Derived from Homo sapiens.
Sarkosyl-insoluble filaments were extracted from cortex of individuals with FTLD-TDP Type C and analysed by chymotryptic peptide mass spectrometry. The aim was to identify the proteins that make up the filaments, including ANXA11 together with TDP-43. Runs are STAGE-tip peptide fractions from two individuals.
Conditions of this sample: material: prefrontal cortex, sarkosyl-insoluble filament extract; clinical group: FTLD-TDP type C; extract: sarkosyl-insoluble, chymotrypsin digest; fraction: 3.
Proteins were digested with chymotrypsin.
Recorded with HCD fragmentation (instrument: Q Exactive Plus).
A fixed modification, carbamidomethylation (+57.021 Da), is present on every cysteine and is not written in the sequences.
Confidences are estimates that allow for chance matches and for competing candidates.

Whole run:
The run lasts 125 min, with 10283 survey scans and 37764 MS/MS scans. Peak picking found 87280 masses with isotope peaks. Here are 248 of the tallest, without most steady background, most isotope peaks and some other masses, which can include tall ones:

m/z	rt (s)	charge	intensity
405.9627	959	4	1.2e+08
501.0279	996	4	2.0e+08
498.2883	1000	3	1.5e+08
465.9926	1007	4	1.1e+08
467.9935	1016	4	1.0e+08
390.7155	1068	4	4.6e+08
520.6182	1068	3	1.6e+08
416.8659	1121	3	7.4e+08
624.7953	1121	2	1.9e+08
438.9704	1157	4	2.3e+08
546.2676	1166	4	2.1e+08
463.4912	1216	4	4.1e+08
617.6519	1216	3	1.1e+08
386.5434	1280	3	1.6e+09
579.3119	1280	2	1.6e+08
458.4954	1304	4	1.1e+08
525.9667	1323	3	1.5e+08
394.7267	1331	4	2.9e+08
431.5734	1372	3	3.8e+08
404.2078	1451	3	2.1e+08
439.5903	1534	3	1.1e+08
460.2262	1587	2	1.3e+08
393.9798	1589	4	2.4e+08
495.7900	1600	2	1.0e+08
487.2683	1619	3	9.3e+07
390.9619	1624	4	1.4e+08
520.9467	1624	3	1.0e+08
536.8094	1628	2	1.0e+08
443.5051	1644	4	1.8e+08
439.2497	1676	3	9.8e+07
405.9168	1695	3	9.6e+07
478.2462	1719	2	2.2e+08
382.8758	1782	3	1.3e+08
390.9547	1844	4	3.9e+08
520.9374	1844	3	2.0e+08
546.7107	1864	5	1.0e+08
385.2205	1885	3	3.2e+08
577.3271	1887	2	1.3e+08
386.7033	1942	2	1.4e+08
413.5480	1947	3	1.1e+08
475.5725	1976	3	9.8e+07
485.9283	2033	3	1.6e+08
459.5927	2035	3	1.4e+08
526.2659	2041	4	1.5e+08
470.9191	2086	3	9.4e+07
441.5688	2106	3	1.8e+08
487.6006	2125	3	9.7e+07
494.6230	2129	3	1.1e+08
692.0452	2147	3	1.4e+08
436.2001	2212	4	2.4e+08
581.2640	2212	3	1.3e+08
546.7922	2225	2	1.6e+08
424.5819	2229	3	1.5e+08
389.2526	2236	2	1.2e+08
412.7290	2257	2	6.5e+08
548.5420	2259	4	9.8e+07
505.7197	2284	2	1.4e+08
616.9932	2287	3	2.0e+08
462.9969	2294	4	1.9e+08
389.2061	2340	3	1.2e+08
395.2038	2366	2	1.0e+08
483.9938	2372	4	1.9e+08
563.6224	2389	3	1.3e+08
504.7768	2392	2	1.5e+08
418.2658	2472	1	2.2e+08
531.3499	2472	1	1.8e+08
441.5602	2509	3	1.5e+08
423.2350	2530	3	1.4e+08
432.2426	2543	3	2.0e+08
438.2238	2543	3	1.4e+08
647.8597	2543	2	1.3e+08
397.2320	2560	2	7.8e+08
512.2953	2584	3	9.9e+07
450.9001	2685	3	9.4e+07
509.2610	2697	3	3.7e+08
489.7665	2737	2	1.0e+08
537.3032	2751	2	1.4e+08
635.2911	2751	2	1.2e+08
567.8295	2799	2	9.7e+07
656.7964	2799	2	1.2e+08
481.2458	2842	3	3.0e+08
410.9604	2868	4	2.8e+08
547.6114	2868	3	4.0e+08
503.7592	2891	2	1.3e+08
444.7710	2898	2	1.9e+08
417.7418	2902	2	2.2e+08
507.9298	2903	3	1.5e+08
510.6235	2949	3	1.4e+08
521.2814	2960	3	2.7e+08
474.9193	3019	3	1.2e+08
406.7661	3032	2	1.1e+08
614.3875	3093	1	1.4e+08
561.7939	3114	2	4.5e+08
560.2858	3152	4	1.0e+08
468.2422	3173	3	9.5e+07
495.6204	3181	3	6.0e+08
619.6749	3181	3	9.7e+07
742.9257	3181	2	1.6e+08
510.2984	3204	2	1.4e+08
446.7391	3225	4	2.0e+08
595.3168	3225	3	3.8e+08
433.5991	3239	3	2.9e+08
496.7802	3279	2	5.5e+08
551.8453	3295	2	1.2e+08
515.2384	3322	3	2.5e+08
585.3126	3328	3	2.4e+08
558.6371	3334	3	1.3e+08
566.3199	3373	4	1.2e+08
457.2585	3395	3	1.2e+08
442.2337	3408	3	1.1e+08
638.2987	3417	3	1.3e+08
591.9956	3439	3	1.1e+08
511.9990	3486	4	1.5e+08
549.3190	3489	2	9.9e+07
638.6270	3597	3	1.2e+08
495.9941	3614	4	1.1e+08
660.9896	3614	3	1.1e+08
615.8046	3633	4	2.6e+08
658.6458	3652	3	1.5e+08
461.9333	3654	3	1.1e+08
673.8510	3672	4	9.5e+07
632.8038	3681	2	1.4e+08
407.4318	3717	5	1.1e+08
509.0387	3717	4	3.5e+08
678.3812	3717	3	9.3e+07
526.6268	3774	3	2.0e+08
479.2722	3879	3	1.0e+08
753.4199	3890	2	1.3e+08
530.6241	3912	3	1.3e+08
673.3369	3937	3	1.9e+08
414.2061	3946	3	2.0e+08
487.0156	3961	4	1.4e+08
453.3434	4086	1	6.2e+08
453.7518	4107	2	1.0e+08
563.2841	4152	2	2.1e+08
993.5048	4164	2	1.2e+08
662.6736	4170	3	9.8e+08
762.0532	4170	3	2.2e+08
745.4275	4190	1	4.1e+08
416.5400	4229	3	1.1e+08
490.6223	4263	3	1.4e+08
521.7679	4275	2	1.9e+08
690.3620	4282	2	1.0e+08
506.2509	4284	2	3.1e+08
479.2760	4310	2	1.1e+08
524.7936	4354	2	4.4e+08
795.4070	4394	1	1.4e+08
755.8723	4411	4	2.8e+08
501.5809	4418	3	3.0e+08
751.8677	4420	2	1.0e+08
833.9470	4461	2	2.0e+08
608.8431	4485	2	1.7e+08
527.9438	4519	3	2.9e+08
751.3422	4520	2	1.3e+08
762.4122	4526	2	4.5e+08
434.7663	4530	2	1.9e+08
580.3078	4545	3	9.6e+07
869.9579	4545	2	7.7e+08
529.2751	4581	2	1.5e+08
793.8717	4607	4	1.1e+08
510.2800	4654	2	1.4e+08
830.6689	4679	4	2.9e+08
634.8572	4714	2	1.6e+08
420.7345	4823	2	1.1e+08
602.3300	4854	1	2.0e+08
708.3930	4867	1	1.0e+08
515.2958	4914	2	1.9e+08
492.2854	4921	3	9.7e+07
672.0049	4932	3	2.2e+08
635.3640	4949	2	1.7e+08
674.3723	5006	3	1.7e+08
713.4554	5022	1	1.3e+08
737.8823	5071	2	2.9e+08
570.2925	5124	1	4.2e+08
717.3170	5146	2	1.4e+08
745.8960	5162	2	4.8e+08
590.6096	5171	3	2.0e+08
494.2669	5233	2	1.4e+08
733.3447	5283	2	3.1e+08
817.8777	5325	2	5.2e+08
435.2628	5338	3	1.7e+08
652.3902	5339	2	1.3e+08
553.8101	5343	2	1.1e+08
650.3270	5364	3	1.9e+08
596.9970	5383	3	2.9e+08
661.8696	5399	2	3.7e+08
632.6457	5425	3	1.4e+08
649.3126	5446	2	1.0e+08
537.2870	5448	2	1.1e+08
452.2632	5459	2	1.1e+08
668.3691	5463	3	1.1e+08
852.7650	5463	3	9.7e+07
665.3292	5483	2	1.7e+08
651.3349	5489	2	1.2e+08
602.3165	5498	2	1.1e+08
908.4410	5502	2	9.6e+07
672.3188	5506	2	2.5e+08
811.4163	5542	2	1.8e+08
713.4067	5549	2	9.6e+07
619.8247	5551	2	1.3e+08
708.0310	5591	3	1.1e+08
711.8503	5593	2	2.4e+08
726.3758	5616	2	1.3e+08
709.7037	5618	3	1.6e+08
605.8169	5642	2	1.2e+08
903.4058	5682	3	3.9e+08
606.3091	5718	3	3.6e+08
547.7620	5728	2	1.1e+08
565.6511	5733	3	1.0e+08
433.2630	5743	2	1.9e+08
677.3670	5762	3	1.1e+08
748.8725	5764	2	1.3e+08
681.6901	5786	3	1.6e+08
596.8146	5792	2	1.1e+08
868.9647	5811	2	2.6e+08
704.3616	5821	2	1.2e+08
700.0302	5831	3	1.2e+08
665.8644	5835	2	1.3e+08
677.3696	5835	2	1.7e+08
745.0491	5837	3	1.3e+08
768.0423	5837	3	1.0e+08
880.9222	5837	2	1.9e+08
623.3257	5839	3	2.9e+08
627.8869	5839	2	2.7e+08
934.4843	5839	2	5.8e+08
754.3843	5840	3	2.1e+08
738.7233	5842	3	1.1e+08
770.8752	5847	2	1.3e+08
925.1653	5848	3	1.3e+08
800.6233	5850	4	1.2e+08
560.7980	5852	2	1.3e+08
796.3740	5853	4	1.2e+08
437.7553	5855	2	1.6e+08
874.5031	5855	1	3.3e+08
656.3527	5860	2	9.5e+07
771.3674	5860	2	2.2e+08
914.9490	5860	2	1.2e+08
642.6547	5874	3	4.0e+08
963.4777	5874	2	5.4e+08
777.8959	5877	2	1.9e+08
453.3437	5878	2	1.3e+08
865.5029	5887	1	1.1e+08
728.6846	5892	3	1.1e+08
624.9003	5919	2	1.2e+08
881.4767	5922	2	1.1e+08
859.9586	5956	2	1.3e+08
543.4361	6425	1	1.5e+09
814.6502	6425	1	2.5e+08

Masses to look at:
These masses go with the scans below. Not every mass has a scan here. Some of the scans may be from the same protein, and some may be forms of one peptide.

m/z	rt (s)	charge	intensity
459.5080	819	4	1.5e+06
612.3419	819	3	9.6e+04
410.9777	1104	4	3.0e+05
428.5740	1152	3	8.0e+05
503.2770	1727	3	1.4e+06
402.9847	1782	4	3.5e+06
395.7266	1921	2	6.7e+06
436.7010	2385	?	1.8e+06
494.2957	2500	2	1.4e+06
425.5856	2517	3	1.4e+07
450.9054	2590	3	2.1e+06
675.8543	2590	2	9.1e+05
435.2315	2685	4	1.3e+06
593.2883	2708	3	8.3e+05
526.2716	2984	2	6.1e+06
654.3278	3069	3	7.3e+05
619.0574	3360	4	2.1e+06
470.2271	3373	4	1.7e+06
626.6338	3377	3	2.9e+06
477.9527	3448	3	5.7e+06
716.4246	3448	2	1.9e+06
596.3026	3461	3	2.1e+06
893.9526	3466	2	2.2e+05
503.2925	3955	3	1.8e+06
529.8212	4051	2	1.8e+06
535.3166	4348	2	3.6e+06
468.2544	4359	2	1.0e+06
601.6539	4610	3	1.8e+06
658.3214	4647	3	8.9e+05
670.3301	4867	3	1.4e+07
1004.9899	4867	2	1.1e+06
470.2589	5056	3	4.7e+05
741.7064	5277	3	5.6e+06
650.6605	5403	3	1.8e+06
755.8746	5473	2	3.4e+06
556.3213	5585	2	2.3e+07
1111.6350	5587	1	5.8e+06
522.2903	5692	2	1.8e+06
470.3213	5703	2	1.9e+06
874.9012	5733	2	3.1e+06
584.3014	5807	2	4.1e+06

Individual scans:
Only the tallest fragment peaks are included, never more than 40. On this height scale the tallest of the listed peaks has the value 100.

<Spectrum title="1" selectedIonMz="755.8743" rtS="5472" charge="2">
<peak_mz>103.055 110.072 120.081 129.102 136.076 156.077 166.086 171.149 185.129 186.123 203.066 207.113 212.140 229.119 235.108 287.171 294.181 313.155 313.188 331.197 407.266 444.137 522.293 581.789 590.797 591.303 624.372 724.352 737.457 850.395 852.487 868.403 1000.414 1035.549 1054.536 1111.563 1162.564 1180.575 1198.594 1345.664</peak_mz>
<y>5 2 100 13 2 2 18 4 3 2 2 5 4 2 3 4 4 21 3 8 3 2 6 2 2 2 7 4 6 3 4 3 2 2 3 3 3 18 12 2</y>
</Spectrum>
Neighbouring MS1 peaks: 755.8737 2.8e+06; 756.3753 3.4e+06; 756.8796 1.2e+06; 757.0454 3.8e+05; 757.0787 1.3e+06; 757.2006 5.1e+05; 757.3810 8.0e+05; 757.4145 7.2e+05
Peaks accounted for:
- 166.086: y1+ +F
- 313.155: y2+ +F
- 331.197: b3+ +KTT
- 624.372: b6+ +PPV
- 737.457: b7+ +L
- 852.487: b8+ +D
- 1054.536: b10+ +SD
- 1111.563: b11+ +G
- 1198.594: b12+ +S
- 1345.664: b13+ +F
- 212.140: b2-H2O+
- 313.188: b3-H2O+
- 590.797: b12-H2O++
- 203.066: internal DS
- 207.113: internal SF-CO
- 229.119: internal LD
- 235.108: internal SF
- 294.181: internal PPV
- 407.266: internal PPVL
- 522.293: internal PPVLD
- 120.081: immonium F
- 591.303: b12-H2O++ iso1
Peptide: KTTPPVLDSDGSFF - high
Source protein: Immunoglobulin gamma-1 heavy chain (P0DOX5) (or a close relative)

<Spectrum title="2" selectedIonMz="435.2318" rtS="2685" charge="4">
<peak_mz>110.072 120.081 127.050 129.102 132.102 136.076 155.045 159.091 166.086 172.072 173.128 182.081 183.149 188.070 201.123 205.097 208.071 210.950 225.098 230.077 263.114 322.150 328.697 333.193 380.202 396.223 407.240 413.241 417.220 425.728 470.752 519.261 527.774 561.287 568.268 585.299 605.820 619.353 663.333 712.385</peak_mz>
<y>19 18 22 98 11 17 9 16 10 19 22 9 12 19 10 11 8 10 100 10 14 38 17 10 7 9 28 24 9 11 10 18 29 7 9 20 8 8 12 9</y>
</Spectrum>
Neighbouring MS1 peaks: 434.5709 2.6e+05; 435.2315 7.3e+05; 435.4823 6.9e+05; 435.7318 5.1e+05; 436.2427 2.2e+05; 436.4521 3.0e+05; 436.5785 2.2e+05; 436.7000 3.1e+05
Peaks accounted for:
- 205.097: y1+ +W
- 333.193: y2+ +K
- 712.385: y5+ +KNH
- 413.241: y6++ +I
- 470.752: y7++ +D
- 527.774: y8++ +N
- 605.820: y10++ +GV
- 663.333: y11++ +N[+0.9840]
- 172.072: b2+ +GN
- 585.299: b6+
- 519.261: y8-NH3++
- 155.045: b2-NH3+
- 396.223: b4-NH3+
- 568.268: b6-NH3+
- 380.202: internal KNH
- 110.072: immonium H
- 159.091: immonium W
Peptide: GNLKN[+0.9840]GVNDIKNHKW - high
Source protein: cAMP-dependent protein kinase catalytic subunit alpha (PRKACA, P17612)

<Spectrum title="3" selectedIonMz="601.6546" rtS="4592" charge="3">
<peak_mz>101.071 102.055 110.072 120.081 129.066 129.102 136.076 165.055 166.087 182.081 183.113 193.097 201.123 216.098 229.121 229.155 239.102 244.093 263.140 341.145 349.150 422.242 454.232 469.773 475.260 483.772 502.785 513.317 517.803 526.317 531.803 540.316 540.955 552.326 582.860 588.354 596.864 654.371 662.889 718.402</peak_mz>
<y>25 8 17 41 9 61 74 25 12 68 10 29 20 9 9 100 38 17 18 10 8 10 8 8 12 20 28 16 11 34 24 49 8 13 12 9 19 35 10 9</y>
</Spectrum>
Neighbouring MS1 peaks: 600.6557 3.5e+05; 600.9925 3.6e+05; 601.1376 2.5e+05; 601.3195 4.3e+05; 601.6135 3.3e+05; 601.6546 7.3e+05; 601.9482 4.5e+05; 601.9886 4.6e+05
Peaks accounted for:
- 182.081: y1+ +Y
- 239.102: y2+ +G
- 513.317: b4+
- 483.772: b8++
- 540.316: b9++ +L
- 596.864: b10++ +I
- 654.371: b11++ +D
- 718.402: b12++ +Q
- 349.150: y3-H2O+
- 475.260: b8-NH3++
- 531.803: b9-NH3++
- 588.354: b10-NH3++
- 341.145: internal PEN
- 454.232: internal PENL
- 101.071: immonium Q
- 102.055: immonium E
- 136.076: immonium Y
Peptide: RDLKPENLLIDQQGY via the M+1 peak - high
Source protein: cAMP-dependent protein kinase catalytic subunit alpha (PRKACA, P17612) (or a close relative)

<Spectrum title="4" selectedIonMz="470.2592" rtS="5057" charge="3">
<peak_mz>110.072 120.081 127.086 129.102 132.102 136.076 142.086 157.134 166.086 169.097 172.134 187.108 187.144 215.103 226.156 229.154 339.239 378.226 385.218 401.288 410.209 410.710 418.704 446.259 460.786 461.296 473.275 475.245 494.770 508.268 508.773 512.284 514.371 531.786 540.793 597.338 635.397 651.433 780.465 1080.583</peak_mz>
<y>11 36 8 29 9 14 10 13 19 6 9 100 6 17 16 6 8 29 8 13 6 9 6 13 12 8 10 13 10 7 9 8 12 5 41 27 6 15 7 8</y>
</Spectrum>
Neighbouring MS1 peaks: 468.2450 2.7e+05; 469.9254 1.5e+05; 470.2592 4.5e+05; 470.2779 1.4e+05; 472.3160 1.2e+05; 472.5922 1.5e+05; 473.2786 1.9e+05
Peaks accounted for:
- 132.102: y1+ +L
- 401.288: y3+ +RL
- 514.371: y4+ +L
- 651.433: y5+ +H
- 780.465: y6+ +E
- 512.284: y8++ +DQ
- 1080.583: y9+ +G
- 540.793: y9++
- 597.338: y10++ +I
- 215.103: b2+ +DV
- 446.259: y7-NH3++
- 531.786: y9-H2O++
- 187.108: a2+
- 110.072: immonium H
Peptide: DVIGDQEHLRLL via the M+1 peak - high
Source protein: Rap1 GTPase-activating protein 1 (RAP1GAP, P47736)

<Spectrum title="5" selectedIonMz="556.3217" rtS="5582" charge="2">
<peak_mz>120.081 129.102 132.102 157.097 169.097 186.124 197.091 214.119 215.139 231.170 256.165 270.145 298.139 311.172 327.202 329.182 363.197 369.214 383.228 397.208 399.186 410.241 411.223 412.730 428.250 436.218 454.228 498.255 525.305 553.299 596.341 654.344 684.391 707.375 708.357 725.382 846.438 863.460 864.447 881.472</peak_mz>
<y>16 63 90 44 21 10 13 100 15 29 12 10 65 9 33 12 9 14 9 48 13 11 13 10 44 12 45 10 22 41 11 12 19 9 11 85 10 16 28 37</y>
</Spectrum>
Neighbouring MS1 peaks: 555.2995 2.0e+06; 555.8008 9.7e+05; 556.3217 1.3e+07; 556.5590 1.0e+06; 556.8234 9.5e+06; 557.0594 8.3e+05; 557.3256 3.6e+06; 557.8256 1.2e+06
Peaks accounted for:
- 132.102: y1+ +L
- 231.170: y2+ +V
- 684.391: y7+
- 214.119: b2+ +VN
- 327.202: b3+ +I
- 428.250: b4+ +T
- 525.305: b5+ +P
- 596.341: b6+ +A
- 725.382: b7+ +E
- 881.472: b9+ +VG
- 197.091: b2-NH3+
- 410.241: b4-H2O+
- 411.223: b4-NH3+
- 707.375: b7-H2O+
- 708.357: b7-NH3+
- 863.460: b9-H2O+
- 864.447: b9-NH3+
- 186.124: a2+
- 129.102: internal VG-CO
- 157.097: internal VG
- 169.097: internal PA
- 215.139: internal IT
- 256.165: internal VGV
- 270.145: internal TPA
- 298.139: internal PAE
- 311.172: internal NIT-H2O
- 329.182: internal NIT
- 383.228: internal ITPA
- 397.208: internal PAEV
- 399.186: internal TPAE
- 454.228: internal PAEVG
- 553.299: internal PAEVGV
Peptide: VNITPAEVGVL - high
Source protein: Profilin-1 (PFN1, P07737)

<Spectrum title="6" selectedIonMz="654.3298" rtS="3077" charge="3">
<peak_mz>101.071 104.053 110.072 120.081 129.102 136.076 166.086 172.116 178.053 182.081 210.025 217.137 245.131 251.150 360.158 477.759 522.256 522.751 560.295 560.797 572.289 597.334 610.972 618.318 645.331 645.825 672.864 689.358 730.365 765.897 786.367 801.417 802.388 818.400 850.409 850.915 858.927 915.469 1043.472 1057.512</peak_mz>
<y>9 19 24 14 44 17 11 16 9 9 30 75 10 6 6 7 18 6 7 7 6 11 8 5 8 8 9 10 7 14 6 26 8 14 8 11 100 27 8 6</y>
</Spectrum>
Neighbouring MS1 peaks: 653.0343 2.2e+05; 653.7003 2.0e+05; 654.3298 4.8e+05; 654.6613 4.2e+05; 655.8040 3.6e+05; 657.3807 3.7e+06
Peaks accounted for:
- 618.318: y5+
- 689.358: y6+ +A
- 818.400: y7+ +E
- 672.864: y11++
- 730.365: y12++ +D
- 765.897: y13++ +A
- 801.417: y14++ +A
- 858.927: y15++ +D
- 915.469: y16++ +I
- 245.131: b2+ +MI
- 360.158: b3+ +D
- 572.289: b10++
- 850.915: b15++
- 850.409: y15-NH3++
- 217.137: a2+
- 104.053: immonium M
Peptide: MIDAADREKIEASRNEL - high
Source protein: ADP-ribosylation factor-like protein 8B (ARL8B, Q9NVJ2)

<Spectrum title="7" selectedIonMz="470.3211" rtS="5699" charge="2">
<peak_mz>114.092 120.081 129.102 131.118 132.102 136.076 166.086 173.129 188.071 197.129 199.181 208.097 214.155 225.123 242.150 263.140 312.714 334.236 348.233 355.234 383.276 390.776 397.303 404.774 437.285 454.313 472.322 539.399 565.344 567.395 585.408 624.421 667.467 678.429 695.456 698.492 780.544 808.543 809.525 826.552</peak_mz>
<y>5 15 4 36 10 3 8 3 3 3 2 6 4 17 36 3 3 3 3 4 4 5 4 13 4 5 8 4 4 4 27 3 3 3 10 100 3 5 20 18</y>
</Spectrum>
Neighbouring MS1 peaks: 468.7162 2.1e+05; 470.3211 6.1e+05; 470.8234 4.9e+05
Peaks accounted for:
- 132.102: y1+ +L
- 472.322: y4+ +RAI
- 585.408: y5+ +I
- 698.492: y6+ +L
- 826.552: y7+ +Q
- 242.150: b2+ +LQ
- 355.234: b3+ +L
- 624.421: b5+ +IR
- 312.714: b5++
- 695.456: b6+ +A
- 348.233: b6++
- 808.543: b7+ +I
- 404.774: b7++
- 114.092: y1-H2O+
- 454.313: y4-H2O+
- 809.525: y7-NH3+
- 225.123: b2-NH3+
- 678.429: b6-NH3+
- 214.155: a2+
- 780.544: a7+
- 383.276: internal LIR
Peptide: LQLIRAIL - high
Source protein: NADH-cytochrome b5 reductase 1 (CYB5R1, Q9UHQ9)

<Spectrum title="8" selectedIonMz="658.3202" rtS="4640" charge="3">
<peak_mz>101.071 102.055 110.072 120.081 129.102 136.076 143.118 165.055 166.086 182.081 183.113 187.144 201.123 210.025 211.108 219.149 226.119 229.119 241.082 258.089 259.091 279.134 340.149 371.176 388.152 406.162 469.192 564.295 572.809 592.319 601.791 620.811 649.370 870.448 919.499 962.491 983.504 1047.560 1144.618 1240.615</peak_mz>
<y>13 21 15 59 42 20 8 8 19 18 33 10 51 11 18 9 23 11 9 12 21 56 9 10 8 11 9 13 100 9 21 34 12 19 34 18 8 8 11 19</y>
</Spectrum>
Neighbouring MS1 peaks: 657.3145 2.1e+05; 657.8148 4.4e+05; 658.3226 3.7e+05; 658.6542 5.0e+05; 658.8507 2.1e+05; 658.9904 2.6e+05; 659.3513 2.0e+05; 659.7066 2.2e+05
Peaks accounted for:
- 182.081: y1+ +Y
- 279.134: y2+ +P
- 870.448: y7+
- 1240.615: y10+ +PCI
- 620.811: y10++
- 229.119: b2+ +EV
- 211.108: b2-H2O+
- 340.149: b3-H2O+
- 469.192: b4-H2O+
- 102.055: a1+
- 201.123: a2+
- 226.119: internal QP
- 241.082: internal EE-H2O
- 258.089: internal PC
- 259.091: internal EE
- 371.176: internal PCI
- 388.152: internal EEF-H2O
- 406.162: internal EEF
- 592.319: internal PKHTQ
- 101.071: immonium Q
- 110.072: immonium H
- 120.081: immonium F
- 136.076: immonium Y
Peptide: EVEEFVPCIPKHTQPY - fairly high
Source protein: Dedicator of cytokinesis protein 9 (DOCK9, Q9BZ29)

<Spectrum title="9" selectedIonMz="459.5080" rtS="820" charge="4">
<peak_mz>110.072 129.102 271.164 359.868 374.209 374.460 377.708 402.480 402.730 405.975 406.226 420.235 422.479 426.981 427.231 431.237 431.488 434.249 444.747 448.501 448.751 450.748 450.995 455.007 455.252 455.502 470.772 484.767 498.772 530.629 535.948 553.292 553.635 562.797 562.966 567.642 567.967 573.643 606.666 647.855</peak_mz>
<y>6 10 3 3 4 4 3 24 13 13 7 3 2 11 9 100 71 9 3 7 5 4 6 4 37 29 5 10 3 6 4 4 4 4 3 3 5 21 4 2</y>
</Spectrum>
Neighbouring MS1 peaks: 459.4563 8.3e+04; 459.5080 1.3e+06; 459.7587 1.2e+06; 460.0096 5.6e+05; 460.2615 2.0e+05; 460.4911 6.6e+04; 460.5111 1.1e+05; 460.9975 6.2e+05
Peaks accounted for:
- 434.249: y7++
- 498.772: y8++ +E
- 562.797: y9++ +Q
- 647.855: y11++ +GL
- 402.480: y13++++ +RR
- 271.164: b4++
- 484.767: b8++
- 553.292: b9++ +H
- 455.007: parent-H2O++++
- 455.252: parent-NH3++++
- 110.072: immonium H
- 402.730: y13++++ iso1
- 455.502: parent-NH3++++ iso1
Peptide: VERRGLQEHQRGRTL - fairly high
Source protein: Mitochondrial inner membrane protein Mpv17 (MPV17, P39210)

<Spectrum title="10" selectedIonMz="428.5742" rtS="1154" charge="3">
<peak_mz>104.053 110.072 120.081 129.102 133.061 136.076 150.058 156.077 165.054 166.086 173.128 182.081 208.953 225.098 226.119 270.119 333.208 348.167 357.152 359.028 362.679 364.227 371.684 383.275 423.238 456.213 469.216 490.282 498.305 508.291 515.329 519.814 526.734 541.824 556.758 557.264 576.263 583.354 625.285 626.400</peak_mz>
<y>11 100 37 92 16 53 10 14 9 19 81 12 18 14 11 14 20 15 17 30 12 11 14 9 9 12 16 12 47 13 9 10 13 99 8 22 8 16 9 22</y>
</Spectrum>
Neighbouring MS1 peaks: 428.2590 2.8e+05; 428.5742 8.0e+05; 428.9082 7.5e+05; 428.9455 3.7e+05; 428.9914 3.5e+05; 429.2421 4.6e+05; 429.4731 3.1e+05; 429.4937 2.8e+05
Peaks accounted for:
- 133.061: y1+ +N
- 270.119: y2+ +H
- 357.152: y3+ +S
- 456.213: y4+ +V
- 557.264: y5+ +T
- 383.275: b3+ +RLL
- 498.305: b4+ +D
- 626.400: b5+ +K
- 364.227: b6++ +T
- 110.072: immonium H
Peptide: RLLDKTTVSHN - high
Source protein: NADH-cytochrome b5 reductase 1 (CYB5R1, Q9UHQ9)

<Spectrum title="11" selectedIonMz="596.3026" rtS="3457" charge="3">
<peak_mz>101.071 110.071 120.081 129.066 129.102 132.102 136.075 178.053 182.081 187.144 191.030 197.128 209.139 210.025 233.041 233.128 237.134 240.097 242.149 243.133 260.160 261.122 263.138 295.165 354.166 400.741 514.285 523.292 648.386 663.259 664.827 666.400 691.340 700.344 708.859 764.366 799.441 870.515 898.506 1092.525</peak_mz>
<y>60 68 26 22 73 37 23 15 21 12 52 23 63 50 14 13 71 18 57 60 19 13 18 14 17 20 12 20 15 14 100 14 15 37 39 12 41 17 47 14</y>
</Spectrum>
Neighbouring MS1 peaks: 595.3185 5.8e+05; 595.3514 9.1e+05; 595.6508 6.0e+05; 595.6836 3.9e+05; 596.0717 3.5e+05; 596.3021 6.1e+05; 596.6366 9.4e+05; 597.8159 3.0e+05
Peaks accounted for:
- 132.102: y1+ +L
- 260.160: y2+ +Q
- 237.134: b2+ +HV
- 514.285: b9++
- 664.827: b12++ +EGD
- 700.344: b13++ +A
- 242.149: y2-H2O+
- 243.133: y2-NH3+
- 648.386: b6-H2O+
- 691.340: b13-H2O++
- 209.139: a2+
- 233.128: internal PY-CO
- 261.122: internal PY
- 663.259: internal PYTEGD
- 101.071: immonium Q
- 110.071: immonium H
- 136.075: immonium Y
Peptide: HVSTKLPYTEGDAQQL - fairly high
Source protein: Rap1 GTPase-activating protein 1 (RAP1GAP, P47736)

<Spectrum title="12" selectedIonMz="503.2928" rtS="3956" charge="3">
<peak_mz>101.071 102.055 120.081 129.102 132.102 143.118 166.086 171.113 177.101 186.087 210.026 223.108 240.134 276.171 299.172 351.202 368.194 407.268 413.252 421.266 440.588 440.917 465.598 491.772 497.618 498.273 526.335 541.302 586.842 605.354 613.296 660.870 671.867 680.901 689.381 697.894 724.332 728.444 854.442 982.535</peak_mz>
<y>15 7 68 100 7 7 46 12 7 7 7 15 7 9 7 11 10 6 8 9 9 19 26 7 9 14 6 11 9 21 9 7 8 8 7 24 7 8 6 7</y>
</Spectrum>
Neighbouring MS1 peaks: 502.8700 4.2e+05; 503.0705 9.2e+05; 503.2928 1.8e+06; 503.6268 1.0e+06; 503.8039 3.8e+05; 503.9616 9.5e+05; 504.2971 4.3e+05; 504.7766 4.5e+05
Peaks accounted for:
- 166.086: y1+ +F
- 223.108: y2+ +G
- 351.202: y3+ +K
- 498.273: y4+ +F
- 613.296: y5+ +D
- 854.442: y7+ +LQ
- 982.535: y8+ +K
- 491.772: y8++
- 541.302: y9++ +V
- 605.354: y10++ +K
- 697.894: y12++ +GQ
- 465.598: y12+++
- 171.113: b2+ +LG
- 299.172: b3+ +Q
- 526.335: b5+ +KV
- 724.332: y6-NH3+
- 660.870: y11-NH3++
- 689.381: y12-NH3++
- 143.118: a2+
- 497.618: parent-NH3+++
- 186.087: internal GQ
- 276.171: internal FK
- 413.252: internal GQKV
- 101.071: immonium Q
- 120.081: immonium F
Peptide: LGQKVKLQDFKGF - high
Source protein: Rap1 GTPase-activating protein 1 (RAP1GAP, P47736)

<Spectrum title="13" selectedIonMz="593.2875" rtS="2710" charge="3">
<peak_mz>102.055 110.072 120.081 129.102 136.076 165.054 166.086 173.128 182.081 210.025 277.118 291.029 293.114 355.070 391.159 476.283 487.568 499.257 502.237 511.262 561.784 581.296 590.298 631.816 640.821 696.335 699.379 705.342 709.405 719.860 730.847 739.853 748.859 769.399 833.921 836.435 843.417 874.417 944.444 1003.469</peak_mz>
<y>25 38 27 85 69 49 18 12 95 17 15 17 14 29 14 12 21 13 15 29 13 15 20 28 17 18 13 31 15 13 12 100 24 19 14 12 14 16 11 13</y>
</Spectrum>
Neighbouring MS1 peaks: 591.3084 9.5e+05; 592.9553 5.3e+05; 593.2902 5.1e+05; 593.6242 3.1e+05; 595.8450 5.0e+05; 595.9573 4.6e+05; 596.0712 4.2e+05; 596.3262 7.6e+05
Peaks accounted for:
- 182.081: y1+ +Y
- 499.257: b5+
- 699.379: b7+ +VT
- 836.435: b8+ +H
- 511.262: b10++ +GQ
- 561.784: b11++ +T
- 590.298: b12++ +G
- 640.821: b13++ +T
- 705.342: b14++ +E
- 748.859: b15++ +S
- 631.816: b13-H2O++
- 696.335: b14-H2O++
- 739.853: b15-H2O++
- 102.055: immonium E
- 110.072: immonium H
- 136.076: immonium Y
Peptide: RGGLDVTHGQTGTESVY via the M+1 peak - high
Source protein: Rap1 GTPase-activating protein 1 (RAP1GAP, P47736)

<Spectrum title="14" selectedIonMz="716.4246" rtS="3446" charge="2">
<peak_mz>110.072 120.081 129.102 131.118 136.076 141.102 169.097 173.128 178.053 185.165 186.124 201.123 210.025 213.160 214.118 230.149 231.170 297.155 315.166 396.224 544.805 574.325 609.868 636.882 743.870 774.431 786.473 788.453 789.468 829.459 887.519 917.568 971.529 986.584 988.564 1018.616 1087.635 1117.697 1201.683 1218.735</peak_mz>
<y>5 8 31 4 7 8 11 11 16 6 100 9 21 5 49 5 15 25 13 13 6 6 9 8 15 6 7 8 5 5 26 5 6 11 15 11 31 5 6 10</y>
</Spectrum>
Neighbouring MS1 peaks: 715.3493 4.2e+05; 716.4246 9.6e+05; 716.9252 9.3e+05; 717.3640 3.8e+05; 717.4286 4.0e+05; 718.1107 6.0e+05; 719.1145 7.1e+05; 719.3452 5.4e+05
Peaks accounted for:
- 231.170: y2+ +VL
- 789.468: y7+
- 917.568: y8+ +K
- 1018.616: y9+ +T
- 1117.697: y10+ +V
- 1218.735: y11+ +T
- 609.868: y11++
- 214.118: b2+ +NV
- 315.166: b3+ +T
- 544.805: b10++
- 1201.683: b11+ +L
- 213.160: y2-H2O+
- 297.155: b3-H2O+
- 396.224: b4-H2O+
- 186.124: a2+
- 173.128: internal VT-CO
- 201.123: internal VT
- 230.149: internal TK
Peptide: NVTVTKTDKTLVL - high
Source protein: Profilin-1 (PFN1, P07737)

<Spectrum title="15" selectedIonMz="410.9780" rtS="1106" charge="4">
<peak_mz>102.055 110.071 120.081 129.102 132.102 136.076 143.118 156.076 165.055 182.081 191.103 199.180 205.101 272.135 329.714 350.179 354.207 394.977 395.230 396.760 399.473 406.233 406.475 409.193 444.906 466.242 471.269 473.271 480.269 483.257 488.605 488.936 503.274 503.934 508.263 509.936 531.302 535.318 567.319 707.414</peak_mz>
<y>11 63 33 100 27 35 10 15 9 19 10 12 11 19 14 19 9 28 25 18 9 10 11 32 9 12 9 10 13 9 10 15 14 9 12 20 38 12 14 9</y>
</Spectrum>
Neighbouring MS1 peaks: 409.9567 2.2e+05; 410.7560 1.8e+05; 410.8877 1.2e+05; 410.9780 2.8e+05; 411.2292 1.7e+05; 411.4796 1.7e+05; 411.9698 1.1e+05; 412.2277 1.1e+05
Peaks accounted for:
- 132.102: y1+ +L
- 329.714: y5++
- 503.274: y8++ +AM[+15.9949]E
- 567.319: y9++ +K
- 272.135: b2+ +RD
- 409.193: b3+ +H
- 205.101: b3++
- 508.263: b4+ +V
- 466.242: b11+++
- 503.934: b12+++ +L
- 535.318: y9-CH4SO++
- 480.269: a4+
- 394.977: parent-CH4SO++++
- 406.475: parent-H2O++++
- 102.055: immonium E
- 110.071: immonium H
- 395.230: parent-CH4SO++++ iso1
Peptide: RDHVKAM[+15.9949]EERKLL - high
Source protein: Acyl-coenzyme A thioesterase 9, mitochondrial (ACOT9, Q9Y305)

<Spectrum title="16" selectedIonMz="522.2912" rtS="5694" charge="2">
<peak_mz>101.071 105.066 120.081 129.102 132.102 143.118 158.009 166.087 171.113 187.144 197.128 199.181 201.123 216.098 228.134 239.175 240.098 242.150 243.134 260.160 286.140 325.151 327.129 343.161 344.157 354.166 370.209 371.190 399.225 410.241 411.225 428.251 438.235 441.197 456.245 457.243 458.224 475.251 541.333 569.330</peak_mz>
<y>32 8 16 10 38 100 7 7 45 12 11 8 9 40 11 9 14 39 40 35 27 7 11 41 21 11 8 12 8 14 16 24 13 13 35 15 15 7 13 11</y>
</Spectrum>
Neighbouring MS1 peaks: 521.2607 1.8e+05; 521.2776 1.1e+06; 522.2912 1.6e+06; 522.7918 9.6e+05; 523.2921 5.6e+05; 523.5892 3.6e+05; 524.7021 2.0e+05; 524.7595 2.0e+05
Peaks accounted for:
- 132.102: y1+ +L
- 260.160: y2+ +Q
- 475.251: y4+ +SQ
- 171.113: b2+ +GL
- 228.134: b3+ +G
- 343.161: b4+ +D
- 456.245: b5+ +I
- 569.330: b6+ +I
- 242.150: y2-H2O+
- 243.134: y2-NH3+
- 370.209: y3-H2O+
- 371.190: y3-NH3+
- 457.243: y4-H2O+
- 458.224: y4-NH3+
- 325.151: b4-H2O+
- 438.235: b5-H2O+
- 143.118: a2+
- 428.251: a5+
- 541.333: a6+
- 201.123: internal IS
- 216.098: internal SQ
- 286.140: internal LGD
- 344.157: internal SQQ
- 399.225: internal LGDI
- 101.071: immonium Q
Peptide: GLGDIISQQL - high
Source protein: Mitochondrial inner membrane protein Mpv17 (MPV17, P39210)

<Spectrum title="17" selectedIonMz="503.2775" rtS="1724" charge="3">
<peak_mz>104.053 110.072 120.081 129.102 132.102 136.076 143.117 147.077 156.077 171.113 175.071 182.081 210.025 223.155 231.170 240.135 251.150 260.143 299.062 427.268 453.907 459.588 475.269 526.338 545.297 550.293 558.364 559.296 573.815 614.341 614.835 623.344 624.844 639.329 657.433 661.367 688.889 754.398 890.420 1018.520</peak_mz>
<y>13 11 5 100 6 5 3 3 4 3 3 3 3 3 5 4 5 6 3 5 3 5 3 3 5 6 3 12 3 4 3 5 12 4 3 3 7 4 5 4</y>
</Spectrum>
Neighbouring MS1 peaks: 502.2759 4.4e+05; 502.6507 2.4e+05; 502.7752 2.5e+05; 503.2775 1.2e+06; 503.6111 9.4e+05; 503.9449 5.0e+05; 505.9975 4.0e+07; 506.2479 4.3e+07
Peaks accounted for:
- 132.102: y1+ +L
- 231.170: y2+ +V
- 558.364: y5+ +AQK
- 657.433: y6+ +V
- 624.844: y12++
- 688.889: y13++ +K
- 260.143: b2+ +MK
- 639.329: b12++
- 427.268: internal KVAQ
- 104.053: immonium M
Peptide: MKSSDSSKVAQKVL - fairly high
Source protein: Dedicator of cytokinesis protein 9 (DOCK9, Q9BZ29)

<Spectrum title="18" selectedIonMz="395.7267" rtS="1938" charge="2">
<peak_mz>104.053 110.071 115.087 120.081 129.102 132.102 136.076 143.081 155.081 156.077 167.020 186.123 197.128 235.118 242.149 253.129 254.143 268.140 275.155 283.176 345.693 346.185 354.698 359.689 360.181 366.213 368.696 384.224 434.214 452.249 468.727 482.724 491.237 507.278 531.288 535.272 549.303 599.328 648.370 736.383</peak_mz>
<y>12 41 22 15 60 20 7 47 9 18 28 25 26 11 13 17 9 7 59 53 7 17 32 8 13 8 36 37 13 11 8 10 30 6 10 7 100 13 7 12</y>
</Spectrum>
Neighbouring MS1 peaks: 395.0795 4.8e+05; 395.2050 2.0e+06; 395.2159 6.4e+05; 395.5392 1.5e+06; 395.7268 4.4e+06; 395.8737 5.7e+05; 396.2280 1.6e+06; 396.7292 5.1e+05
Peaks accounted for:
- 452.249: y4+
- 549.303: y5+ +P
- 275.155: y5++
- 648.370: y6+ +V
- 143.081: b2+ +AA
- 242.149: b3+ +V
- 531.288: y5-H2O+
- 115.087: a2+
- 283.176: internal PGK
- 384.224: internal PGKT
- 120.081: immonium F
Peptide: AAVPGKTF - medium
Source protein: Profilin-1 (PFN1, P07737), if the peptide is right

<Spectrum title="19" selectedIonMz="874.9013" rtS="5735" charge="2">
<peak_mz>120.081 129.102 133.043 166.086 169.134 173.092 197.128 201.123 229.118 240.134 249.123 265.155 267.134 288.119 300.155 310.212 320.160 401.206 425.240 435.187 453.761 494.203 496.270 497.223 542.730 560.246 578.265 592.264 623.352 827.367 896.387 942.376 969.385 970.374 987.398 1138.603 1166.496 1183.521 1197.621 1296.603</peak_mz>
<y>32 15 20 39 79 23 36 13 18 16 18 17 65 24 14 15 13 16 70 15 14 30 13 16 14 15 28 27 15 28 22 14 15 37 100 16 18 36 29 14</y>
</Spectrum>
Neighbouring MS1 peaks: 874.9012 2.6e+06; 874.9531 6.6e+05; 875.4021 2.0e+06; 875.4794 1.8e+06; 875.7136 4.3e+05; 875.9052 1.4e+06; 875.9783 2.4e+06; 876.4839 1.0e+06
Peaks accounted for:
- 166.086: y1+ +F
- 267.134: y2+ +T
- 827.367: b7+
- 987.398: b8+ +C
- 494.203: b8++
- 542.730: b9++ +P
- 1183.521: b10+ +V
- 592.264: b10++
- 1296.603: b11+ +L
- 249.123: y2-H2O+
- 320.160: y3-H2O+
- 435.187: y4-H2O+
- 969.385: b8-H2O+
- 970.374: b8-NH3+
- 1166.496: b10-NH3+
- 169.134: internal PV-CO
- 173.092: internal AT
- 197.128: internal PV
- 201.123: internal LD-CO
- 229.118: internal LD
- 288.119: internal DAT
- 300.155: internal LDA
- 310.212: internal PVL
- 401.206: internal LDAT
- 425.240: internal PVLD
- 120.081: immonium F
- 133.043: immonium C(cam)
Peptide: QLHGDEFCPVLDATF - high
Source protein: Acyl-coenzyme A thioesterase 9, mitochondrial (ACOT9, Q9Y305)

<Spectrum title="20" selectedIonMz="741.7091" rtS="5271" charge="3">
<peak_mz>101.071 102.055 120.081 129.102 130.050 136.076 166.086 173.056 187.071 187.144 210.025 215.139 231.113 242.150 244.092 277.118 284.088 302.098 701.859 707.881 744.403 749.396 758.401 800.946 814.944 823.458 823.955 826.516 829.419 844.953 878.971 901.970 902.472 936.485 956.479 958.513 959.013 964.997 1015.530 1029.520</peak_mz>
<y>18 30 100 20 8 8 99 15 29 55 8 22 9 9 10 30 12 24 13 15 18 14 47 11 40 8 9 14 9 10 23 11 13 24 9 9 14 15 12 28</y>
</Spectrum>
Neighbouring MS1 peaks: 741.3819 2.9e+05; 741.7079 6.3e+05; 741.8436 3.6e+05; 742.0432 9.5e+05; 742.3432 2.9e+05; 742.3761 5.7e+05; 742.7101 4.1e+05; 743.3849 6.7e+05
Peaks accounted for:
- 166.086: y1+ +F
- 215.139: b2+ +TL
- 701.859: b13++
- 758.401: b14++ +L
- 814.944: b15++ +L
- 878.971: b16++ +Q
- 936.485: b17++ +D
- 964.997: b18++ +G
- 1029.520: b19++ +E
- 277.118: y2-H2O+
- 749.396: b14-H2O++
- 956.479: b18-NH3++
- 187.144: a2+
- 173.056: internal DG
- 187.071: internal GE
- 242.150: internal LQ
- 244.092: internal QD
- 284.088: internal DGE-H2O
- 302.098: internal DGE
- 101.071: immonium Q
- 102.055: immonium E
- 120.081: immonium F
Peptide: TLGGQKCSVIRDSLLQDGEF - fairly high
Source protein: Profilin-1 (PFN1, P07737)

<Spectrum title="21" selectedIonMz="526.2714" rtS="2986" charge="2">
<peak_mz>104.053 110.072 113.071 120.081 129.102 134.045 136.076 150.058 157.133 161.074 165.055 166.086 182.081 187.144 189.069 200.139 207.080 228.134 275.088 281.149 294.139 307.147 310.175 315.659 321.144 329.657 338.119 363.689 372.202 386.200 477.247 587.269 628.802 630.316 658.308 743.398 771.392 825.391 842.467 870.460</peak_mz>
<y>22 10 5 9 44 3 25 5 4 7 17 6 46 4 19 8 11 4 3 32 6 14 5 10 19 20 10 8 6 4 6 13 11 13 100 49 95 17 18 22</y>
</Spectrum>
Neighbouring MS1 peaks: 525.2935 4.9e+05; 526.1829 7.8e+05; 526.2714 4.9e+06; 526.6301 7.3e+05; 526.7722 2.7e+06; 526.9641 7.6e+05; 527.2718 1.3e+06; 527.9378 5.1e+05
Peaks accounted for:
- 182.081: y1+ +Y
- 281.149: y2+ +V
- 587.269: b5+
- 294.139: b5++
- 658.308: b6+ +A
- 329.657: b6++
- 771.392: b7+ +I
- 386.200: b7++
- 870.460: b8+ +V
- 321.144: b6-NH3++
- 630.316: a6+
- 743.398: a7+
- 842.467: a8+
- 136.076: immonium Y
Peptide: CRGVNAIVY - fairly high
Source protein: ADP-ribosylation factor-like protein 8B (ARL8B, Q9NVJ2)

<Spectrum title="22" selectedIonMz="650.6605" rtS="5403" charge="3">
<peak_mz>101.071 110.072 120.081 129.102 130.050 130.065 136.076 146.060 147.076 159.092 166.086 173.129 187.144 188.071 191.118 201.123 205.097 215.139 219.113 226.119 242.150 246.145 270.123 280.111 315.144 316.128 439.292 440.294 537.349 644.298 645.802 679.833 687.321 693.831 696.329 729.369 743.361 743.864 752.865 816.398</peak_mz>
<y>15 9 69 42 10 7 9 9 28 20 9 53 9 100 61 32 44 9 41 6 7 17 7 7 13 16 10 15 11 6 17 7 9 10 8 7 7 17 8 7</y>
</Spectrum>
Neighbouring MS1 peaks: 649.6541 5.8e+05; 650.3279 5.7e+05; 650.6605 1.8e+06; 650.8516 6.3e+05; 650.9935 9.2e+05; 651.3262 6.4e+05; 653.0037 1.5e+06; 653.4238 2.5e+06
Peaks accounted for:
- 205.097: y1+ +W
- 201.123: b2+ +SI
- 645.802: b11++
- 752.865: b13++ +IT
- 315.144: y2-H2O+
- 316.128: y2-NH3+
- 687.321: b6-H2O+
- 816.398: b7-NH3+
- 693.831: b12-NH3++
- 743.864: b13-H2O++
- 173.129: a2+
- 101.071: immonium Q
- 159.092: immonium W
Peptide: SISCKEKDNIDITLQW - fairly high
Source protein: ADP-ribosylation factor-like protein 8B (ARL8B, Q9NVJ2) (or a close relative)

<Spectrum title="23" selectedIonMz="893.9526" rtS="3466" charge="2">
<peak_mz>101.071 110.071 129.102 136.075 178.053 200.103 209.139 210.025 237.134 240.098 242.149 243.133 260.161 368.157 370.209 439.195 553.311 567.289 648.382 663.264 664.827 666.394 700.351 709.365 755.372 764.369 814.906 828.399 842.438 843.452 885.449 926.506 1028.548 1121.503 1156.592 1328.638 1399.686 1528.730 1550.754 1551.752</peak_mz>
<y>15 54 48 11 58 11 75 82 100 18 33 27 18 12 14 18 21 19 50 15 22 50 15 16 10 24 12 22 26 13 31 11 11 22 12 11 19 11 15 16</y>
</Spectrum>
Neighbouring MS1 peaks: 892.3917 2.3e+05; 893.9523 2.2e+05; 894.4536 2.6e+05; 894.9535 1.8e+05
The same neutral mass as scan 11, in a different charge state and at about the same time. The peaks in common include scan 11's b2+, b12++, b13++ and y2+.
Peaks accounted for:
- 260.161: y2+ +QL
- 1121.503: y10+
- 1550.754: y14+
- 237.134: b2+ +HV
- 553.311: b5+ +STK
- 666.394: b6+ +L
- 926.506: b8+ +PY
- 1156.592: b10+ +TE
- 1328.638: b12+ +GD
- 664.827: b12++
- 1399.686: b13+ +A
- 700.351: b13++
- 764.369: b14++ +Q
- 828.399: b15++ +Q
- 242.149: y2-H2O+
- 243.133: y2-NH3+
- 370.209: y3-H2O+
- 648.382: b6-H2O+
- 755.372: b14-H2O++
- 209.139: a2+
- 885.449: parent-NH3++
- 200.103: internal AQ
- 663.264: internal PYTEGD
- 101.071: immonium Q
- 110.071: immonium H
- 136.075: immonium Y
- 1551.752: y14+ iso1
Peptide: HVSTKLPYTEGDAQQL - high
Source protein: Rap1 GTPase-activating protein 1 (RAP1GAP, P47736)

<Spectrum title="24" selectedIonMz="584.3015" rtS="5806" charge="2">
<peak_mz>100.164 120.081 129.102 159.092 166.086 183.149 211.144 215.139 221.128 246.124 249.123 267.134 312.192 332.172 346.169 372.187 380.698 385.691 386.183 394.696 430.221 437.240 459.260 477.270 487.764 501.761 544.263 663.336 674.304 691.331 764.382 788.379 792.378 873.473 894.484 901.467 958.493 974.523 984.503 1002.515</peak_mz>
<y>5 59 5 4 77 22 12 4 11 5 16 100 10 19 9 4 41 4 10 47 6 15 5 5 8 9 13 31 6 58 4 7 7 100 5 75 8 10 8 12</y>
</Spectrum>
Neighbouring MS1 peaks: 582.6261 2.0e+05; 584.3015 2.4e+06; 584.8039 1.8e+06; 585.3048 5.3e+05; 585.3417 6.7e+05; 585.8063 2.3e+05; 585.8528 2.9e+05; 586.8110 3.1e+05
Peaks accounted for:
- 166.086: y1+ +F
- 267.134: y2+ +T
- 477.270: y4+ +PI
- 894.484: y7+ +RNF
- 430.221: b3+ +SWR
- 544.263: b4+ +N
- 691.331: b5+ +F
- 346.169: b5++
- 788.379: b6+ +P
- 394.696: b6++
- 901.467: b7+ +I
- 1002.515: b8+ +T
- 501.761: b8++
- 249.123: y2-H2O+
- 459.260: y4-H2O+
- 674.304: b5-NH3+
- 385.691: b6-H2O++
- 386.183: b6-NH3++
- 984.503: b8-H2O+
- 246.124: a2+
- 663.336: a5+
- 873.473: a7+
- 974.523: a8+
- 183.149: internal PI-CO
- 211.144: internal PI
- 215.139: internal IT
- 312.192: internal PIT
- 120.081: immonium F
- 159.092: immonium W
Peptide: SWRNFPITF - high
Source protein: Myeloid-associated differentiation marker (MYADM, Q96S97)

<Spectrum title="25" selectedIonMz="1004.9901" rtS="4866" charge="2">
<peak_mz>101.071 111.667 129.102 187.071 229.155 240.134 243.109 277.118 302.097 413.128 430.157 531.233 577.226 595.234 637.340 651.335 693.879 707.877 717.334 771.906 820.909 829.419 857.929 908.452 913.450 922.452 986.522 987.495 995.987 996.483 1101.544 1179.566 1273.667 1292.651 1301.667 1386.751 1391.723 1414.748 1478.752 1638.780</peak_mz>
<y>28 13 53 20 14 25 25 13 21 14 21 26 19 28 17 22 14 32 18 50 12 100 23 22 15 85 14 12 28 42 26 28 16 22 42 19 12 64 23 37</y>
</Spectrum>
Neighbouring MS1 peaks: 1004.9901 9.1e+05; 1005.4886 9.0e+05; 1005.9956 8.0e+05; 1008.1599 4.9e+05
Against scan 20, the neutral mass is about 214.14 Da lighter. Shifted by that mass, divided by the ion's charge: scan 20's b14++ to 651.335 (b12++ here), b15++ to 707.877 (b13++ here), b16++ to 771.906 (b14++ here), b17++ to 829.419 (b15++ here), b18++ to 857.929 (b16++ here).
Peaks accounted for:
- 595.234: y5+
- 1179.566: y10+
- 1292.651: y11+ +I
- 1391.723: y12+ +V
- 1478.752: y13+ +S
- 1638.780: y14+ +C
- 243.109: b3+ +GGQ
- 531.233: b5+ +KC
- 717.334: b7+ +SV
- 986.522: b9+ +IR
- 1101.544: b10+ +D
- 1301.667: b12+ +SL
- 651.335: b12++
- 1414.748: b13+ +L
- 707.877: b13++
- 771.906: b14++ +Q
- 829.419: b15++ +D
- 857.929: b16++ +G
- 922.452: b17++ +E
- 277.118: y2-H2O+
- 577.226: y5-H2O+
- 820.909: b15-NH3++
- 913.450: b17-H2O++
- 1273.667: a12+
- 1386.751: a13+
- 995.987: parent-H2O++
- 996.483: parent-NH3++
- 187.071: internal GE
- 302.097: internal DGE
- 430.157: internal QDGE
- 101.071: immonium Q
Peptide: GGQKCSVIRDSLLQDGEF - high
Source protein: Profilin-1 (PFN1, P07737)

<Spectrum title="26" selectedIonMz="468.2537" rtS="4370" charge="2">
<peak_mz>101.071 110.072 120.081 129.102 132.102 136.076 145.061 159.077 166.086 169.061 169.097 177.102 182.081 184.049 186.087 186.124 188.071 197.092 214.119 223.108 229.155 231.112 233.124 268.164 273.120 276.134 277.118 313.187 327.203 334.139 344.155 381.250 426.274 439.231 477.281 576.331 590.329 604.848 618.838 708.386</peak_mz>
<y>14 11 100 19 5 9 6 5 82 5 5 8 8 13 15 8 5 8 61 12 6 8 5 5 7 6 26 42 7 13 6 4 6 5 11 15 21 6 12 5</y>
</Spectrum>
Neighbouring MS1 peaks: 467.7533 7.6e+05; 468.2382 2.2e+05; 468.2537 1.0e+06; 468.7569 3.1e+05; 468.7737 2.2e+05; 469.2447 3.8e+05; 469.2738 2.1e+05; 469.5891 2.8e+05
Peaks accounted for:
- 166.086: y1+ +F
- 214.119: b2+ +VN
- 313.187: b3+ +V
- 426.274: b4+ +I
- 276.134: y2-H2O+
- 277.118: y2-NH3+
- 334.139: y3-NH3+
- 197.092: b2-NH3+
- 186.124: a2+
- 145.061: internal SG
- 159.077: internal AS
- 186.087: internal GQ
- 273.120: internal SGQ
- 327.203: internal NVI
- 344.155: internal ASGQ
- 101.071: immonium Q
- 120.081: immonium F
Peptide: VNVIASGQF via the M+1 peak - high
Source protein: ADP-ribosylation factor-like protein 8B (ARL8B, Q9NVJ2) (or a close relative)

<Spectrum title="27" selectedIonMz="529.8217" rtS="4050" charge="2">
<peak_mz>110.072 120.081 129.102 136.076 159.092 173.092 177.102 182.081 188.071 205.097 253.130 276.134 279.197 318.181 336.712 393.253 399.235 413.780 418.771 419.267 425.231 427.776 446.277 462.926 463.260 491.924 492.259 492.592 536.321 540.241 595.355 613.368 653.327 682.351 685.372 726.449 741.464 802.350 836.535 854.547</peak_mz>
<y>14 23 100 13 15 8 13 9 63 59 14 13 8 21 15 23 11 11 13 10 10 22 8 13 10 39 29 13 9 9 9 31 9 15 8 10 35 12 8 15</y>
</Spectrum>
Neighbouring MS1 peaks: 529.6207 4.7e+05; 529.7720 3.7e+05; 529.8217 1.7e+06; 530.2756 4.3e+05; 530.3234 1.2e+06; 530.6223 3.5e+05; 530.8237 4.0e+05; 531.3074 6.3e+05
Peaks accounted for:
- 205.097: y1+ +W
- 318.181: y2+ +I
- 446.277: y3+ +K
- 399.235: b4+
- 613.368: b6+ +TI
- 741.464: b7+ +K
- 854.547: b8+ +I
- 427.776: b8++
- 595.355: b6-H2O+
- 836.535: b8-H2O+
- 418.771: b8-H2O++
- 419.267: b8-NH3++
- 159.092: immonium W
Peptide: KGNVTIKIW - medium; KGNVTIKLW - very low
Source protein: ADP-ribosylation factor-like protein 8B (ARL8B, Q9NVJ2) (or a close relative)

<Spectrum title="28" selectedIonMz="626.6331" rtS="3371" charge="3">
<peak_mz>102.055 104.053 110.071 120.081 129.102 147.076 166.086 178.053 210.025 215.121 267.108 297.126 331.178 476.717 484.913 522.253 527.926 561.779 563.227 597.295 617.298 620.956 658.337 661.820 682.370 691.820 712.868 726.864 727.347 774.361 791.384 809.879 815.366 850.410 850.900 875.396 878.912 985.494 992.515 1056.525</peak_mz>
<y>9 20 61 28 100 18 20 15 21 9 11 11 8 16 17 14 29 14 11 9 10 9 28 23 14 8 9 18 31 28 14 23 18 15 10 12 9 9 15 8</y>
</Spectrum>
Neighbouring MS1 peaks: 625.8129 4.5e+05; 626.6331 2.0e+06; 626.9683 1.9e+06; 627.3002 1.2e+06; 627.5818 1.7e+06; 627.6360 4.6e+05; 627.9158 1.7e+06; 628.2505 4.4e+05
Peaks accounted for:
- 166.086: y1+ +F
- 297.126: y2+ +M
- 563.227: y4+ +HE
- 774.361: y13++
- 809.879: y14++ +A
- 875.396: y15++ +M
- 331.178: b3+ +KMA
- 658.337: b12++
- 726.864: b13++ +H
- 791.384: b14++ +E
- 620.956: parent-NH3+++
- 102.055: immonium E
- 104.053: immonium M
- 110.071: immonium H
- 120.081: immonium F
Peptide: KMAPSAEERTTIHEMF - fairly high
Source protein: Acyl-coenzyme A thioesterase 9, mitochondrial (ACOT9, Q9Y305)

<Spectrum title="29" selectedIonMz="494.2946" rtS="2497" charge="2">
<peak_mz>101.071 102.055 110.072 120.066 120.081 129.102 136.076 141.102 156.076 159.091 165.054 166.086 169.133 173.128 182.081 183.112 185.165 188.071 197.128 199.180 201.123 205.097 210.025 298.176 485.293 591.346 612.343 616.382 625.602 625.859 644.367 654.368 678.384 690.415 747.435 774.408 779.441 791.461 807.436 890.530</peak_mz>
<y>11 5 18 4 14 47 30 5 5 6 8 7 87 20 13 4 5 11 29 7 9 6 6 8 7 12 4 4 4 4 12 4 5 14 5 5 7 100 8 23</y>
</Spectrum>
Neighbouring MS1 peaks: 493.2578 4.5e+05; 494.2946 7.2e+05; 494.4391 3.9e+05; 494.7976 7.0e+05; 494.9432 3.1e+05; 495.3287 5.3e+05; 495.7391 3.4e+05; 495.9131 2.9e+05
Peaks accounted for:
- 591.346: y5+
- 690.415: y6+ +V
- 791.461: y7+ +T
- 890.530: y8+ +V
- 197.128: b2+ +PV
- 298.176: b3+ +T
- 169.133: a2+
- 485.293: parent-H2O++
- 173.128: internal VT-CO
- 183.112: internal VT-H2O
- 201.123: internal VT
Peptide: PVTVTRTTI - high
Source protein: Myeloid-associated differentiation marker (MYADM, Q96S97)

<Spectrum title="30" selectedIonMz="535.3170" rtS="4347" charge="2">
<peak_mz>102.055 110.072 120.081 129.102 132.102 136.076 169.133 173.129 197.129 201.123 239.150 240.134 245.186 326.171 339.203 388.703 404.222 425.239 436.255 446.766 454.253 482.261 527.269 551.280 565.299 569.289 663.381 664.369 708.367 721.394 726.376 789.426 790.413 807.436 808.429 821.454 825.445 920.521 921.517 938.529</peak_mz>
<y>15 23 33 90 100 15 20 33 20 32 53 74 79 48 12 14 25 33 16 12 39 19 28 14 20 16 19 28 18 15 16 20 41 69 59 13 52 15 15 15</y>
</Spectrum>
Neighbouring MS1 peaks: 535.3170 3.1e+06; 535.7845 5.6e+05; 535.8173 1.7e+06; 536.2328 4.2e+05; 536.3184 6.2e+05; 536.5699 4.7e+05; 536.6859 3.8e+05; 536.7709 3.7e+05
Peaks accounted for:
- 132.102: y1+ +L
- 245.186: y2+ +L
- 825.445: b8+
- 938.529: b9+ +L
- 239.150: b2-H2O+
- 240.134: b2-NH3+
- 436.255: b4-NH3+
- 565.299: b5-NH3+
- 663.381: b6-H2O+
- 664.369: b6-NH3+
- 721.394: b7-NH3+
- 807.436: b8-H2O+
- 808.429: b8-NH3+
- 404.222: b8-H2O++
- 920.521: b9-H2O+
- 921.517: b9-NH3+
- 169.133: internal PV-CO
- 173.129: internal SL-CO
- 197.129: internal PV
- 201.123: internal SL
- 326.171: internal PVE
- 425.239: internal PVEV
- 482.261: internal PVEVG
- 569.289: internal PVEVGS
- 102.055: immonium E
Peptide: QKPVEVGSLL - low
Source protein: Acyl-coenzyme A thioesterase 9, mitochondrial (ACOT9, Q9Y305), if the peptide is right

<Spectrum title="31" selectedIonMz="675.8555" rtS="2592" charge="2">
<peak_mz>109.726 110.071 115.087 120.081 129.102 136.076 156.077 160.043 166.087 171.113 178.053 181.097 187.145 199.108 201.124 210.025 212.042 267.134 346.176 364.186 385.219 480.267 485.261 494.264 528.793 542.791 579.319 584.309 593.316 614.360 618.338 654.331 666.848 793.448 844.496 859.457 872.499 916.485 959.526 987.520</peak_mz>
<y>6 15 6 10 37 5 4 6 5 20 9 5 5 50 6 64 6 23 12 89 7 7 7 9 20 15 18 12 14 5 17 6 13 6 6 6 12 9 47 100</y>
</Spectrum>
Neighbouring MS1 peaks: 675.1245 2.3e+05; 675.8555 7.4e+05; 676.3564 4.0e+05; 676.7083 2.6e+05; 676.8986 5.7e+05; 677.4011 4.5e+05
Peaks accounted for:
- 166.087: y1+ +F
- 267.134: y2+ +T
- 364.186: y3+ +P
- 618.338: y12++
- 385.219: b3+ +DLR
- 614.360: b5+ +TK
- 859.457: b8+ +STG
- 916.485: b9+ +G
- 987.520: b10+ +A
- 494.264: b10++
- 542.791: b11++ +P
- 593.316: b12++ +T
- 346.176: y3-H2O+
- 485.261: b10-H2O++
- 584.309: b12-H2O++
- 201.124: a2+
- 959.526: a10+
- 666.848: parent-H2O++
- 171.113: internal PT-CO
- 181.097: internal PT-H2O
- 199.108: internal PT
- 120.081: immonium F
Peptide: DLRTKSTGGAPTF - high
Source protein: Profilin-1 (PFN1, P07737)

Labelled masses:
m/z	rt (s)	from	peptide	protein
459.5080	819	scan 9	VERRGLQEHQRGRTL	MPV17
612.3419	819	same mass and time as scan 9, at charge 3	VERRGLQEHQRGRTL	MPV17
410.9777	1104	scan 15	RDHVKAM[+15.9949]EERKLL	ACOT9
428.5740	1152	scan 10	RLLDKTTVSHN	CYB5R1
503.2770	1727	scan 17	MKSSDSSKVAQKVL	DOCK9
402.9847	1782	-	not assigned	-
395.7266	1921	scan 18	AAVPGKTF (uncertain)	PFN1, if the peptide is right
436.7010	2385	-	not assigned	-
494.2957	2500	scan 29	PVTVTRTTI	MYADM
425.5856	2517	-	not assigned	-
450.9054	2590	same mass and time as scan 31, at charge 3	DLRTKSTGGAPTF	PFN1
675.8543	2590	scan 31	DLRTKSTGGAPTF	PFN1
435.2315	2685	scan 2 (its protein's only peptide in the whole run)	GNLKN[+0.9840]GVNDIKNHKW	PRKACA (rests on one peptide)
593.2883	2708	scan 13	RGGLDVTHGQTGTESVY via the M+1 peak	RAP1GAP
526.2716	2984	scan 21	CRGVNAIVY	ARL8B
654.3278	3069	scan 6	MIDAADREKIEASRNEL	ARL8B
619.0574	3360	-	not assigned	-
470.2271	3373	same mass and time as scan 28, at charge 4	KMAPSAEERTTIHEMF	ACOT9
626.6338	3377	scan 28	KMAPSAEERTTIHEMF	ACOT9
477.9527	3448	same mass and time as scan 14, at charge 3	NVTVTKTDKTLVL	PFN1
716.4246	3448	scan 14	NVTVTKTDKTLVL	PFN1
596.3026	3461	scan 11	HVSTKLPYTEGDAQQL	RAP1GAP
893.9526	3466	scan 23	HVSTKLPYTEGDAQQL	RAP1GAP
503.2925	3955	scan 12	LGQKVKLQDFKGF	RAP1GAP
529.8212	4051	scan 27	KGNVTIKIW (I or L uncertain)	ARL8B (or a close relative)
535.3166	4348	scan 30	QKPVEVGSLL (uncertain)	ACOT9, if the peptide is right
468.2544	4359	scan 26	VNVIASGQF via the M+1 peak	ARL8B (or a close relative)
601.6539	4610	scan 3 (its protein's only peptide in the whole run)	RDLKPENLLIDQQGY via the M+1 peak	PRKACA (or a close relative) (rests on one peptide)
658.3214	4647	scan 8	EVEEFVPCIPKHTQPY	DOCK9
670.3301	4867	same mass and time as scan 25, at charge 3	GGQKCSVIRDSLLQDGEF	PFN1
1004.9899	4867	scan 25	GGQKCSVIRDSLLQDGEF	PFN1
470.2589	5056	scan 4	DVIGDQEHLRLL via the M+1 peak	RAP1GAP
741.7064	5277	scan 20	TLGGQKCSVIRDSLLQDGEF	PFN1
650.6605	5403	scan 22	SISCKEKDNIDITLQW	ARL8B (or a close relative)
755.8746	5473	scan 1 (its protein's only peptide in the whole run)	KTTPPVLDSDGSFF	Immunoglobulin gamma-1 heavy chain (P0DOX5) (or a close relative) (rests on one peptide)
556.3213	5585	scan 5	VNITPAEVGVL	PFN1
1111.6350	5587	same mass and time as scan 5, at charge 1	VNITPAEVGVL	PFN1
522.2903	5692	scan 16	GLGDIISQQL	MPV17
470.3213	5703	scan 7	LQLIRAIL	CYB5R1
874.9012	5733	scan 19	QLHGDEFCPVLDATF	ACOT9
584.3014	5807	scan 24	SWRNFPITF	MYADM

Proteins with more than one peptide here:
- Scans 2 and 3: 2 peptides of cAMP-dependent protein kinase catalytic subunit alpha (PRKACA, P17612). These scans cover residues 166-180 and 283-297 of its 351 residues. 1 of the peptides could also come from a close relative.
- Scans 4, 11, 12, 13 and 23: 4 peptides of Rap1 GTPase-activating protein 1 (RAP1GAP, P47736). These scans cover residues 119-130, 227-256 and 267-282 of its 663 residues.
- Scans 5, 14, 20, 25 and 31: 5 peptides of Profilin-1 (PFN1, P07737). These scans cover residues 41-51, 65-84 and 87-112 of its 140 residues. Scan 18 may belong here too.
- Scans 6, 21, 22, 26 and 27: 5 peptides of ADP-ribosylation factor-like protein 8B (ARL8B, Q9NVJ2). These scans cover residues 37-45, 62-70, 86-111 and 161-176 of its 186 residues. 3 of the peptides could also come from a close relative.
- Scans 7 and 10: 2 peptides of NADH-cytochrome b5 reductase 1 (CYB5R1, Q9UHQ9). These scans cover residues 50-60 and 192-199 of its 305 residues.
- Scans 8 and 17: 2 peptides of Dedicator of cytokinesis protein 9 (DOCK9, Q9BZ29). These scans cover residues 495-508 and 621-636 of its 2069 residues.
- Scans 9 and 16: 2 peptides of Mitochondrial inner membrane protein Mpv17 (MPV17, P39210). These scans cover residues 28-52 of its 176 residues.
- Scans 15, 19 and 28: 3 peptides of Acyl-coenzyme A thioesterase 9, mitochondrial (ACOT9, Q9Y305). These scans cover residues 55-67, 187-201 and 250-265 of its 439 residues. Scan 30 may belong here too.
- Scans 24 and 29: 2 peptides of Myeloid-associated differentiation marker (MYADM, Q96S97). These scans cover residues 2-10 and 97-105 of its 322 residues.